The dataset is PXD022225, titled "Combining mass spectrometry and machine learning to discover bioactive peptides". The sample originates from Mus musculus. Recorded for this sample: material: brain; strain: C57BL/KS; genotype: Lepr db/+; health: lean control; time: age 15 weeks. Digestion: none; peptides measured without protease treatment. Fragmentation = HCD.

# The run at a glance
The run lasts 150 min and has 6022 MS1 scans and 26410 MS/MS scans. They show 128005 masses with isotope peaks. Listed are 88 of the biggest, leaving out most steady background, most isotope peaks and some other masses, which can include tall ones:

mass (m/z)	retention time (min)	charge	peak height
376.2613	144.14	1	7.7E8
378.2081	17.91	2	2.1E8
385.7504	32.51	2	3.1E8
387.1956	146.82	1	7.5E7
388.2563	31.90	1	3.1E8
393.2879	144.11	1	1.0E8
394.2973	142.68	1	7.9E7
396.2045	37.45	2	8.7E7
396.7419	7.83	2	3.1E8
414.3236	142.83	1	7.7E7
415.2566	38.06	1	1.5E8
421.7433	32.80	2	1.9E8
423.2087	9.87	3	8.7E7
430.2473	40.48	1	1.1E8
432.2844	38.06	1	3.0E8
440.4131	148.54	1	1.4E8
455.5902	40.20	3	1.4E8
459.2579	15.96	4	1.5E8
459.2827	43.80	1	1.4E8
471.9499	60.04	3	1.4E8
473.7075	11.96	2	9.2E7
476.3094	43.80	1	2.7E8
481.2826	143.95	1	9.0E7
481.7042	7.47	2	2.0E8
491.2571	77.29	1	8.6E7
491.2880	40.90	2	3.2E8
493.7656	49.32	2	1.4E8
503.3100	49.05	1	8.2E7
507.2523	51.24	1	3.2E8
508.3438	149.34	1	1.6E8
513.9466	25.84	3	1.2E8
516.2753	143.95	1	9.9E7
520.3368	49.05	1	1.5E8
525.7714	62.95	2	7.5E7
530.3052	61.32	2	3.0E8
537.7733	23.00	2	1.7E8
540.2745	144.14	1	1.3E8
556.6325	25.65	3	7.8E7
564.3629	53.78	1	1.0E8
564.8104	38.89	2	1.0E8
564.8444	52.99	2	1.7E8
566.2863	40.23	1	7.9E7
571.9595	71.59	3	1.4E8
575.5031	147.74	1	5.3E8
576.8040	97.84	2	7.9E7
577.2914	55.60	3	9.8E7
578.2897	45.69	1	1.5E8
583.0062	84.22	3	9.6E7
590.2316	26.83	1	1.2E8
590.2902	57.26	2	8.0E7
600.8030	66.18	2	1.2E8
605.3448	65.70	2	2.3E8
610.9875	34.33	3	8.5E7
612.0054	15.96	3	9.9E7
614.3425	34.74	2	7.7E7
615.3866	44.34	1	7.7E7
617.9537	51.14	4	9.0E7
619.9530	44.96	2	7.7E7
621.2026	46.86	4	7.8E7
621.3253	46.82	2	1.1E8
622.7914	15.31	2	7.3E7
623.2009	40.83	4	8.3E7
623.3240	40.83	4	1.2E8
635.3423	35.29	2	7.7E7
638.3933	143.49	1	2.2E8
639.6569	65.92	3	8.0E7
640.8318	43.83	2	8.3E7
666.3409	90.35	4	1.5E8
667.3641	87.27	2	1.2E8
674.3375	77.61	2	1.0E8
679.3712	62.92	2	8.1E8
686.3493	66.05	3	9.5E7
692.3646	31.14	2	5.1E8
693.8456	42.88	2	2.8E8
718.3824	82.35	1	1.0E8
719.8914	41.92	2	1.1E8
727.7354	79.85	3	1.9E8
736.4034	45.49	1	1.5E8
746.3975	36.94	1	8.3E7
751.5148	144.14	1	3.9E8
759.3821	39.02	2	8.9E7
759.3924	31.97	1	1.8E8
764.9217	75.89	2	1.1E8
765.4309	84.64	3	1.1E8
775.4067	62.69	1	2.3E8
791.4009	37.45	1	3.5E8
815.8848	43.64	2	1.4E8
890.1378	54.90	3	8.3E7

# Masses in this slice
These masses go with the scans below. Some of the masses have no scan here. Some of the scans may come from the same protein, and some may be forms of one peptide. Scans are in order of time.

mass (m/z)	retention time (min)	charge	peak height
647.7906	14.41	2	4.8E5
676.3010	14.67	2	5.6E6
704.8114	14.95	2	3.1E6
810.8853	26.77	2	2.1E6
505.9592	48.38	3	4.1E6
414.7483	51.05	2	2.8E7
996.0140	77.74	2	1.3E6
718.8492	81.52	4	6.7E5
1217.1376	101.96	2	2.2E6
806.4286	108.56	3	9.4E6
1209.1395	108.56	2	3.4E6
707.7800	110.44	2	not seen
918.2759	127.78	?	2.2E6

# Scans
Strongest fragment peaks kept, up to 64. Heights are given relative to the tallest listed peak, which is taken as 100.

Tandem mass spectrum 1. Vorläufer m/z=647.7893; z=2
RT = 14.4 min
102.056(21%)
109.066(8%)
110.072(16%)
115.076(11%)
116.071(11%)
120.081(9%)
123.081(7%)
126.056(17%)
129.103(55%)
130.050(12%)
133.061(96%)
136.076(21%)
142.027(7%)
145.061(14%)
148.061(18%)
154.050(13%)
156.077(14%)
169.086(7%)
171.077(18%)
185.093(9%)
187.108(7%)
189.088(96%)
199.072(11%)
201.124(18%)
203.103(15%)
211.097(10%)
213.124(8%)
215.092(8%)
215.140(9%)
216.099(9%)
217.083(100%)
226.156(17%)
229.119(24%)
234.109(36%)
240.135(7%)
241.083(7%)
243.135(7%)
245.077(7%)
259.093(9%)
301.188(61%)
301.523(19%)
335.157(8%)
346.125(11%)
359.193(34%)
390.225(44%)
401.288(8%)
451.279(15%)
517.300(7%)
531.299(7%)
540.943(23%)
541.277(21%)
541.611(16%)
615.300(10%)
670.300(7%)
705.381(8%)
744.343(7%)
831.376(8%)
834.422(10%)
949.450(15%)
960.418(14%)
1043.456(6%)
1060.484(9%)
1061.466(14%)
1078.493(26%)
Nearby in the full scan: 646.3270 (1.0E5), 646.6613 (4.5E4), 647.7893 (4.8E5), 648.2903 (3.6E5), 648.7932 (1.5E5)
Match: SEEDEKLETTN
Posterior probability: 0.99
Protein: Transmembrane protein 65 (Tmem65, Q4VAE3)
Ions assigned: 102.06: E immonium; 133.06: y_1; 189.09: a_2; 199.07: b_2-H2O; 216.10: y_2-H2O; 217.08: b_2; 234.11: y_2; 335.16: y_3; 346.13: b_3; 705.38: y_6; 831.38: b_7; 834.42: y_7; 949.45: y_8; 960.42: b_8; 1043.46: b_9-H2O; 1060.48: y_9-H2O; 1061.47: b_9; 1078.49: y_9

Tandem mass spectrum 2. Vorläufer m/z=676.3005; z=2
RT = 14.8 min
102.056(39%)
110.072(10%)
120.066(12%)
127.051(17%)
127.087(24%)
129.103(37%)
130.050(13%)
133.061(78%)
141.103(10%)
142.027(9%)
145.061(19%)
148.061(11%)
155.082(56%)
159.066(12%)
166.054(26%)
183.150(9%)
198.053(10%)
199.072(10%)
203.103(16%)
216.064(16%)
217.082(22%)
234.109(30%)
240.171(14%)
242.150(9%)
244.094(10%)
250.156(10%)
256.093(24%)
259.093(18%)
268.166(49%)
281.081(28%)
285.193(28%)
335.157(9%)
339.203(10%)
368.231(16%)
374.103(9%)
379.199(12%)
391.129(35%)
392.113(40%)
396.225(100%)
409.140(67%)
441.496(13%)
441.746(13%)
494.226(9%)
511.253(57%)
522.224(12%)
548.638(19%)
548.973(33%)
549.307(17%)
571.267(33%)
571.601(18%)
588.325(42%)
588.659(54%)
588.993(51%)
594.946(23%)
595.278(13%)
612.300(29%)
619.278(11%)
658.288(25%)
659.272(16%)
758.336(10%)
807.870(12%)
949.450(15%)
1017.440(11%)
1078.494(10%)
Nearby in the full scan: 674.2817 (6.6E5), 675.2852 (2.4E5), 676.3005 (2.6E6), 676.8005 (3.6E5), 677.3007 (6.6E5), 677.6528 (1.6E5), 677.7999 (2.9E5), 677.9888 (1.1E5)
Compared with scan 1, the neutral mass is about 57.02 Da heavier. Recurring here: that scan's y_1, y_2, y_3, y_8 and y_9. Shifted by that mass: scan 1's b_8 to 1017.44 (b_9 here).
Match: GSEEDEKLETTN
Posterior probability: 0.99
Protein: Transmembrane protein 65 (Tmem65, Q4VAE3)
Ions assigned: 102.06: E immonium; 127.05: b_2-H2O; 133.06: y_1; 145.06: b_2; 217.08: y_2-NH3; 234.11: y_2; 256.09: b_3-H2O; 335.16: y_3; 949.45: y_8; 1017.44: b_9; 1078.49: y_9

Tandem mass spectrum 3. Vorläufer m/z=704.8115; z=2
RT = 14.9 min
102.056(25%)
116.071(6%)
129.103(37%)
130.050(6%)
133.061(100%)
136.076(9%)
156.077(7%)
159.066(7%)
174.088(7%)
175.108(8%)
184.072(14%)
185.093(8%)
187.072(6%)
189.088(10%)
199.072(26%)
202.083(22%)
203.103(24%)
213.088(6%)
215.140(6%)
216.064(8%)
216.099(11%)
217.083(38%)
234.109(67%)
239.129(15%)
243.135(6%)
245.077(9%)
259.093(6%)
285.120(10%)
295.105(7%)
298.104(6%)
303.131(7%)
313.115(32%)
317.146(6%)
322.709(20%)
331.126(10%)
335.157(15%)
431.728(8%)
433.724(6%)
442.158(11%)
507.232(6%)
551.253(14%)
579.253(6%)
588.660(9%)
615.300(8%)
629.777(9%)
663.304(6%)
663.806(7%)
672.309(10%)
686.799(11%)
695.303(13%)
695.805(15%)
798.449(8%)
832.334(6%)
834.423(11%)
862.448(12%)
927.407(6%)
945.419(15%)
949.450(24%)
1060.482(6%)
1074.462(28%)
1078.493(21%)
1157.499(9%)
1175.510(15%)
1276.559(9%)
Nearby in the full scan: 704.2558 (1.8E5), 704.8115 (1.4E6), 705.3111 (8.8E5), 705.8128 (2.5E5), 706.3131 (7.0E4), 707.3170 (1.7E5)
Relative to scan 2, this peptide measures about 57.02 Da heavier. Shared peaks include scan 2's y_1, y_2, y_3, y_8 and y_9. Moved by the same mass: that scan's b_2 to 202.08 (b_3 here), b_9 to 1074.46 (b_10 here).
Match: GGSEEDEKLETTN
Posterior probability: 0.99
Protein: Transmembrane protein 65 (Tmem65, Q4VAE3)
Ions assigned: 102.06: E immonium; 133.06: y_1; 174.09: a_3; 175.11: internal TT-CO; 184.07: b_3-H2O; 185.09: internal TT-H2O; 202.08: b_3; 203.10: internal TT; 215.14: internal LE-CO; 216.10: y_2-H2O; 217.08: y_2-NH3; 234.11: y_2; 243.14: internal LE; 245.08: internal ED; 259.09: internal EE; 303.13: a_4; 313.12: b_4-H2O; 317.15: y_3-H2O; 331.13: b_4; 335.16: y_3; 442.16: b_5-H2O; 579.25: b_11-H2O 2+; 629.78: b_12-H2O 2+; 695.81: p-H2O 2+; 832.33: b_8; 834.42: y_7; 927.41: b_9-H2O; 945.42: b_9; 949.45: y_8; 1060.48: y_9-H2O; 1074.46: b_10; 1078.49: y_9; 1157.50: b_11-H2O; 1175.51: b_11; 1276.56: b_12

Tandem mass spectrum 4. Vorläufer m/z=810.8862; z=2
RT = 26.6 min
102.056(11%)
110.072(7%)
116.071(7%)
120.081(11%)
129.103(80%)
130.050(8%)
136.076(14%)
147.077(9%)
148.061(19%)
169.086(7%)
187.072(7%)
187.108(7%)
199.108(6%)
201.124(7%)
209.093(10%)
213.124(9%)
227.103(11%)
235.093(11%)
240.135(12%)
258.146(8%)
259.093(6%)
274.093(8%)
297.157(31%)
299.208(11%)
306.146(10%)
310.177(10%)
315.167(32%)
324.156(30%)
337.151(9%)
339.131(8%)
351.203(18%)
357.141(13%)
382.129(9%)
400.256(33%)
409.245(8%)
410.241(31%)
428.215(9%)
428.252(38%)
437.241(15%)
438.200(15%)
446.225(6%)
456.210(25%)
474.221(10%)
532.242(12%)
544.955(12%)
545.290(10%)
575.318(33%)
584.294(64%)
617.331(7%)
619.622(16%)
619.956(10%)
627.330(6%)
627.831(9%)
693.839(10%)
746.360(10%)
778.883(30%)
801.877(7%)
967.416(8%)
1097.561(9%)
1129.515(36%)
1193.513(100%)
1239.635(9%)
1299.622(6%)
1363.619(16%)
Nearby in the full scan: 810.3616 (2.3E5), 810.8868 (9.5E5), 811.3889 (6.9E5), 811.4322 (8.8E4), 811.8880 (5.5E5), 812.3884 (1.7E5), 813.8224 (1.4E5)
Match: [Acetyl]-SKGLPEARTDAAM[Oxidation]SE
Posterior probability: 0.99
Protein: Neuronal-specific septin-3 (Septin3, Q9Z1S5)
Ions assigned: 102.06: a_1; 130.05: b_1; 148.06: y_1; 235.09: y_2; 240.14: b_2-H2O; 258.15: b_2; 297.16: b_3-H2O; 299.21: internal KGL; 315.17: b_3; 382.13: y_3; 400.26: a_4; 410.24: b_4-H2O; 428.25: b_4; 693.84: b_13 2+; 746.36: y_14 2+; 778.88: p-CH4SO 2+; 801.88: p-H2O 2+; 967.42: y_9; 1097.56: b_10; 1129.52: y_11-CH4SO; 1193.51: y_11; 1239.64: b_12; 1299.62: y_13-CH4SO; 1363.62: y_13

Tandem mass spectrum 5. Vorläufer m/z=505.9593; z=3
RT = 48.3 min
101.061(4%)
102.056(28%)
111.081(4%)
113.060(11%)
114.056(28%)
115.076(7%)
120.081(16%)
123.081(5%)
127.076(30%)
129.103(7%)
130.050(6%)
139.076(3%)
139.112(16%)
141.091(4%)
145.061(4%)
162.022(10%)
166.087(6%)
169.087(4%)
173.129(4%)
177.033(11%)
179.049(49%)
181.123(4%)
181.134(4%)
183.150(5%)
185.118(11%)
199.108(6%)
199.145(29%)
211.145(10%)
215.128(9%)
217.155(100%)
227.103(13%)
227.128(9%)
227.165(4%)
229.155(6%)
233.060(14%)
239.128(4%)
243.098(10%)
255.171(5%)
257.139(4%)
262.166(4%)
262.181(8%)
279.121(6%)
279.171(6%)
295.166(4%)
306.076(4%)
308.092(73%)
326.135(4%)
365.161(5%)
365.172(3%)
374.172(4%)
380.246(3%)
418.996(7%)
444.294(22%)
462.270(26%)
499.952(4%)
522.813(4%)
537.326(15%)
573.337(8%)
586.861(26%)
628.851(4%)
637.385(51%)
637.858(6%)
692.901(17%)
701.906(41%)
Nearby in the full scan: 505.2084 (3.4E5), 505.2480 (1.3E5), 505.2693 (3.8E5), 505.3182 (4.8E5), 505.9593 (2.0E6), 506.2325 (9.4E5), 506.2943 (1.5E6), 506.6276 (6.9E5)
Match: [Acetyl]-AETVADTRRLITK
Posterior probability: 0.99
Protein: Sorting nexin-3 (Snx3, O70492)
Ions assigned: 102.06: E immonium; 114.06: b_1; 129.10: y_1-H2O; 229.16: y_4-NH3 2+; 243.10: b_2; 326.14: b_3-H2O; 444.29: y_7 2+; 499.95: p-H2O 3+; 537.33: y_9 2+; 586.86: y_10 2+; 637.39: y_11 2+; 692.90: y_12-H2O 2+; 701.91: y_12 2+

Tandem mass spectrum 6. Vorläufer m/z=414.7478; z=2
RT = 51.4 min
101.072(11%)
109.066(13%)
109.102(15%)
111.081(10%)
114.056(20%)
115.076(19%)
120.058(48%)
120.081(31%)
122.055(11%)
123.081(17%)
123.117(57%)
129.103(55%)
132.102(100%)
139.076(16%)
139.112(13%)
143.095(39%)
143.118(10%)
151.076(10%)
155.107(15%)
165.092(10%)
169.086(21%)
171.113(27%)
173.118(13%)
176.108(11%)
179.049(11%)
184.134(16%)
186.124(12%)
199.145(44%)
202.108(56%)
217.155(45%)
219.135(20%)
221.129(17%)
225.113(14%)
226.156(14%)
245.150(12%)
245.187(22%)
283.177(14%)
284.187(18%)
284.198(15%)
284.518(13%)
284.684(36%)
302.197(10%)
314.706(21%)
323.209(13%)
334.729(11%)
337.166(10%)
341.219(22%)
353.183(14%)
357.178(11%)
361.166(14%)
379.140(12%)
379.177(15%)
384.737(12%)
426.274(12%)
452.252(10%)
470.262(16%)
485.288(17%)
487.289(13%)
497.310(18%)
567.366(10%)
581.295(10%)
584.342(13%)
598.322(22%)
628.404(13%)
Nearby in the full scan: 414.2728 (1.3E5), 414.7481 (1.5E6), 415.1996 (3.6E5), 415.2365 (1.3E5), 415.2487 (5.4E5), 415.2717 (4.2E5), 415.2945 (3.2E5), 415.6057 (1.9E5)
Match: EAVGIQVL
Posterior probability: 0.45
Not ruled out: VQELGAVL - 0.30; LGLGENLL - 0.15
Protein: Sulfate transporter (Slc26a2, Q62273), if the peptide is right
Ions assigned, taking the likeliest candidate: 101.07: Q immonium; 132.10: y_1; 341.22: y_3-H2O; 357.18: b_4; 452.25: b_5-H2O; 470.26: b_5; 581.30: b_6-NH3; 598.32: b_6; 628.40: y_6

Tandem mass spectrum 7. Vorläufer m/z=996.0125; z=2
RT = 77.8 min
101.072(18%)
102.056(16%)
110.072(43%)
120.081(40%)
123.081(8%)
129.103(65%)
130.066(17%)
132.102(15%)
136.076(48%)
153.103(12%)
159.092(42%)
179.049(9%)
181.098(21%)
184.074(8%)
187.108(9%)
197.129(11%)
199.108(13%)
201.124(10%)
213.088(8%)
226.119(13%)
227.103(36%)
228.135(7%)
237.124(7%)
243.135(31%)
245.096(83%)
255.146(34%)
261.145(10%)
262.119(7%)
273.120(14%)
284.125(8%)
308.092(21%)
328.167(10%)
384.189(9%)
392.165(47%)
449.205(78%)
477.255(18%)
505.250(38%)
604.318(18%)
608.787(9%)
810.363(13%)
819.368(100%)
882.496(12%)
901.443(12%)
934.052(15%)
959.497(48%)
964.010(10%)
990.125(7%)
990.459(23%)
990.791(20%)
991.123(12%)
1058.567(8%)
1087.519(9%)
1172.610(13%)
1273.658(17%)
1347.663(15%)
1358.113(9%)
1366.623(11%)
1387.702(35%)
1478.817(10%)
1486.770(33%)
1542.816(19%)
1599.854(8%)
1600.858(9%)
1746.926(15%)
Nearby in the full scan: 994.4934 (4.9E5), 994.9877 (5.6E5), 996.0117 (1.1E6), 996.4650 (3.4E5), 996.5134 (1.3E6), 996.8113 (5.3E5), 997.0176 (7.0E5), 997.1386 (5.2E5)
Match: PM[Oxidation]FIVNTNVPRASVPEGF
Posterior probability: 0.99
Protein: Macrophage migration inhibitory factor (Mif, P34884)
Ions assigned: 102.06: E immonium; 120.08: F immonium; 181.10: b_2-CH4SO; 245.10: b_2; 284.13: internal PEG; 328.17: b_3-CH4SO; 392.17: b_3; 449.21: y_4; 477.26: a_4; 505.25: b_4; 604.32: b_5; 959.50: y_9; 964.01: p-CH4SO 2+; 1058.57: y_10; 1172.61: y_11; 1273.66: y_12; 1387.70: y_13; 1478.82: b_14-CH4SO; 1486.77: y_14; 1542.82: b_14; 1599.85: y_15; 1600.86: y_15 M+1; 1746.93: y_16

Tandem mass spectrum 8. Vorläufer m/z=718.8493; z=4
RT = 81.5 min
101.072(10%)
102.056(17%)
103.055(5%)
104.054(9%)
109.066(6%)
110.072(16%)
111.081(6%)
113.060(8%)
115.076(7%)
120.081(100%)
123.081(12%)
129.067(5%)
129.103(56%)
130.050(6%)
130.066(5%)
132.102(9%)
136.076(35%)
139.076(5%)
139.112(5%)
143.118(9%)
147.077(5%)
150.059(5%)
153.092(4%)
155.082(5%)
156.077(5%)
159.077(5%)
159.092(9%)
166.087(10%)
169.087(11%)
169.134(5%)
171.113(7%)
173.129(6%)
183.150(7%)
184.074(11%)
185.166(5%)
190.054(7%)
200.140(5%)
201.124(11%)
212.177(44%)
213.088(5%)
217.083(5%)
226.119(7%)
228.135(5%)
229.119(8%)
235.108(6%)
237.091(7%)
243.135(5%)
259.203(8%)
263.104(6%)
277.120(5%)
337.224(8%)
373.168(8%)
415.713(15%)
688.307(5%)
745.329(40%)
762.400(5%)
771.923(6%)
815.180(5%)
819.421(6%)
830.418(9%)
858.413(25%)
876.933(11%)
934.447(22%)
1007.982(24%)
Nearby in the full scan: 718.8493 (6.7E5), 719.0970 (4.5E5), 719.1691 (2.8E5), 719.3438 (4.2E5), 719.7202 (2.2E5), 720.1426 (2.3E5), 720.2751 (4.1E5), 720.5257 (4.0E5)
Match: PFRGDDGIFDDNFIEERKQGLEQF
Posterior probability: 0.90
Protein: Sorting nexin-3 (Snx3, O70492)
Ions assigned: 101.07: Q immonium; 102.06: E immonium; 120.08: F immonium; 166.09: y_1; 277.12: y_2-NH3; 373.17: b_7 2+; 688.31: b_6; 745.33: b_7; 762.40: y_12 2+; 819.42: y_13 2+; 830.42: a_8; 858.41: b_8; 876.93: y_14 2+; 934.45: y_15 2+; 1007.98: y_16 2+

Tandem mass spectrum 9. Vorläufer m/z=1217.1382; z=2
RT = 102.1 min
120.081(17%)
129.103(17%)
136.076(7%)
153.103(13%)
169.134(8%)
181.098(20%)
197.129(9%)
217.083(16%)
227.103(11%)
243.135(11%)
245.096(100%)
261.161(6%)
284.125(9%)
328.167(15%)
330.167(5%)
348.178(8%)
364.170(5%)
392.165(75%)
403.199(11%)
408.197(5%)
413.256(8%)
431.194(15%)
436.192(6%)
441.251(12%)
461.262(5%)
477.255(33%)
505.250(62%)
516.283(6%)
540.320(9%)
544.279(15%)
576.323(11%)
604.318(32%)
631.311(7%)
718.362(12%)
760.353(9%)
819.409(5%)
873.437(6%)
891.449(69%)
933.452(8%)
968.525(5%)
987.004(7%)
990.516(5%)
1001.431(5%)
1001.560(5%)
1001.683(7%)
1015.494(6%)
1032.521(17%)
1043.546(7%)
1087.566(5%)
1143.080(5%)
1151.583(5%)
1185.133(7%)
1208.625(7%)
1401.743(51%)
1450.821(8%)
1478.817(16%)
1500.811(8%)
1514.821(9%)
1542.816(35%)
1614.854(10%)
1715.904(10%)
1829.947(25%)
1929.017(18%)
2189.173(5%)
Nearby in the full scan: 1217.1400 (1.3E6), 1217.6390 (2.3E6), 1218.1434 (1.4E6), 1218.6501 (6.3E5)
Relative to scan 7, the neutral mass is about 442.25 Da heavier. Shared peaks include scan 7's b_2, b_3, b_4, b_5 and b_14. Shifted by that mass: that scan's y_4 to 891.45 (y_8 here), y_9 to 1401.74 (y_13 here), y_10 to 1500.81 (y_14 here), y_11 to 1614.85 (y_15 here), y_12 to 1715.90 (y_16 here).
Match: PM[Oxidation]FIVNTNVPRASVPEGFLSEL
Posterior probability: 0.99
Protein: Macrophage migration inhibitory factor (Mif, P34884)
Ions assigned: 120.08: F immonium; 169.13: internal VP-CO; 181.10: b_2-CH4SO; 197.13: internal VP; 217.08: internal SE; 227.10: internal PE; 243.14: y_2-H2O; 245.10: b_2; 261.16: internal FI; 284.13: internal PEG; 328.17: b_3-CH4SO; 330.17: y_3-H2O; 348.18: y_3; 364.17: a_3; 392.17: b_3; 408.20: internal M[Oxidation]FI; 431.19: internal PEGF; 441.25: b_4-CH4SO; 461.26: y_4; 477.26: a_4; 505.25: b_4; 540.32: b_5-CH4SO; 544.28: internal PEGFL; 576.32: a_5; 604.32: b_5; 631.31: internal PEGFLS; 718.36: b_6; 819.41: b_7; 873.44: y_8-H2O; 891.45: y_8; 933.45: b_8; 968.53: b_9-CH4SO; 987.00: b_18 2+; 990.52: y_9; 1015.49: b_9-NH3; 1032.52: b_9; 1043.55: b_19 2+; 1143.08: b_21-NH3 2+; 1151.58: b_21 2+; 1185.13: p-CH4SO 2+; 1208.63: p-NH3 2+; 1401.74: y_13; 1478.82: b_14-CH4SO; 1500.81: y_14; 1514.82: a_14; 1542.82: b_14; 1614.85: y_15; 1715.90: y_16; 1829.95: y_17; 1929.02: y_18; 2189.17: y_20

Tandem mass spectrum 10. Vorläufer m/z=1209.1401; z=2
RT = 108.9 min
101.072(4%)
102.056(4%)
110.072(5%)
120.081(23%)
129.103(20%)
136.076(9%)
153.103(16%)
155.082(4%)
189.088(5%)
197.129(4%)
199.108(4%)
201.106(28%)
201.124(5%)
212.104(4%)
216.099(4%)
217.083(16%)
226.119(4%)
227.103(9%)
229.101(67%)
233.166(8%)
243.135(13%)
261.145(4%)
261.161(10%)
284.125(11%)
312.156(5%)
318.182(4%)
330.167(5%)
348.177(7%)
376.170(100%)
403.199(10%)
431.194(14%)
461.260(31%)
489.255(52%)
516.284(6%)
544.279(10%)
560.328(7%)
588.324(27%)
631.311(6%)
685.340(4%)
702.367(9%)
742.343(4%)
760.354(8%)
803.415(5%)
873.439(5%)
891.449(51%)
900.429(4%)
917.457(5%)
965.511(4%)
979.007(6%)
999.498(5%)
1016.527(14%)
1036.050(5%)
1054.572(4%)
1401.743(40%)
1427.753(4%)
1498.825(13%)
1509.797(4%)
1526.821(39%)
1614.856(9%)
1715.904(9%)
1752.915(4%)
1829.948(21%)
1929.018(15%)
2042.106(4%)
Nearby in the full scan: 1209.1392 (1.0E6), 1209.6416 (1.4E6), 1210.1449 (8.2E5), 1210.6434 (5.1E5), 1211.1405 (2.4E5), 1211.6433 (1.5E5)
Compared with scan 9, this peptide measures about 16.00 Da lighter. Recurring here: that scan's y_3, y_4, y_8, y_13, y_15, y_16, y_17 and y_18. Moved by the same mass: scan 9's b_2 to 229.10, b_3 to 376.17, b_4 to 489.26, b_5 to 588.32, b_6 to 702.37.
Match: PMFIVNTNVPRASVPEGFLSEL
Posterior probability: 0.99
Protein: Macrophage migration inhibitory factor (Mif, P34884)
Ions assigned: 102.06: E immonium; 120.08: F immonium; 189.09: internal SE-CO; 197.13: internal VP; 199.11: internal PE-CO; 201.11: a_2; 201.12: internal LS; 216.10: internal NT; 217.08: internal SE; 227.10: internal PE; 229.10: b_2; 233.17: internal FI-CO; 243.14: y_2-H2O; 261.15: y_2; 261.16: internal FI; 284.13: internal PEG; 318.18: internal GFL; 330.17: y_3-H2O; 348.18: y_3; 376.17: b_3; 431.19: internal PEGF; 461.26: y_4; 489.26: b_4; 544.28: internal PEGFL; 560.33: a_5; 588.32: b_5; 631.31: internal PEGFLS; 685.34: b_6-NH3; 702.37: b_6; 803.42: b_7; 873.44: y_8-H2O; 891.45: y_8; 900.43: b_8-NH3; 917.46: b_8; 979.01: b_18 2+; 999.50: b_9-NH3; 1016.53: b_9; 1401.74: y_13; 1427.75: b_13; 1498.83: a_14; 1509.80: b_14-NH3; 1526.82: b_14; 1614.86: y_15; 1715.90: y_16; 1752.92: b_16; 1829.95: y_17; 1929.02: y_18; 2042.11: y_19

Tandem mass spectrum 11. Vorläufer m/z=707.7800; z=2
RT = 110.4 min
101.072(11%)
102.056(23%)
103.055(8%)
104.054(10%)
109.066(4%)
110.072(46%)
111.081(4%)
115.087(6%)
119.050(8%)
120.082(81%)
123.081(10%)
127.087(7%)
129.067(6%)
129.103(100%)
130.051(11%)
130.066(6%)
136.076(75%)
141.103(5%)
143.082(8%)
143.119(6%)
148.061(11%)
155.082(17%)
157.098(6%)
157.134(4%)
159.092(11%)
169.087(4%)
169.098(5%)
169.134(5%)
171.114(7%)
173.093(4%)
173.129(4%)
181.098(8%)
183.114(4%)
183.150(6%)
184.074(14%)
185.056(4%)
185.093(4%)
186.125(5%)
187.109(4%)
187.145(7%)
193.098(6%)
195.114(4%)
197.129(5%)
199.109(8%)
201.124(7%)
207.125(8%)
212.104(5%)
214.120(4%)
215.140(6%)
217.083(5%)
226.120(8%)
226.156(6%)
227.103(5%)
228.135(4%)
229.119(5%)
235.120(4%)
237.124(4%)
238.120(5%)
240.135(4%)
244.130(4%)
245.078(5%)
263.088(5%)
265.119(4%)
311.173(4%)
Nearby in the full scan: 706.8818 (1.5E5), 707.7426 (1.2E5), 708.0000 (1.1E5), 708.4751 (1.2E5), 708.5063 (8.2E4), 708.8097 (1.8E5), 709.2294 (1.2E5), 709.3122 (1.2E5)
Match: unidentified

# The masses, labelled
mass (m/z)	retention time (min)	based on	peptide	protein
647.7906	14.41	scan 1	SEEDEKLETTN	Tmem65
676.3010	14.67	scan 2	GSEEDEKLETTN	Tmem65
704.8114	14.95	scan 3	GGSEEDEKLETTN	Tmem65
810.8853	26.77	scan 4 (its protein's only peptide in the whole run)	[Acetyl]-SKGLPEARTDAAM[Oxidation]SE	Septin3 (rests on one peptide)
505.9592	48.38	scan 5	[Acetyl]-AETVADTRRLITK	Snx3
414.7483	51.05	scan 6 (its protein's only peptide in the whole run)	EAVGIQVL (only a guess)	Slc26a2, if the peptide is right (rests on one peptide)
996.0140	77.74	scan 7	PM[Oxidation]FIVNTNVPRASVPEGF	Mif
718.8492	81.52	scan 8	PFRGDDGIFDDNFIEERKQGLEQF	Snx3
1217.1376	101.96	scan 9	PM[Oxidation]FIVNTNVPRASVPEGFLSEL	Mif
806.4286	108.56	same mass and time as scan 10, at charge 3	PMFIVNTNVPRASVPEGFLSEL	Mif
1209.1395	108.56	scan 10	PMFIVNTNVPRASVPEGFLSEL	Mif
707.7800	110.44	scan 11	no label	-
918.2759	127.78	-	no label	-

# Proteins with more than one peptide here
- Scans 1, 2 and 3: 3 peptides of Transmembrane protein 65 (Tmem65, Q4VAE3). These scans cover residues 222-234 of its 234 residues.
- Scans 5 and 8: 2 peptides of Sorting nexin-3 (Snx3, O70492). These scans cover residues 2-14 and 102-125 of its 162 residues.
- Scans 7, 9 and 10: 2 peptides of Macrophage migration inhibitory factor (Mif, P34884). These scans cover residues 2-23 of its 115 residues.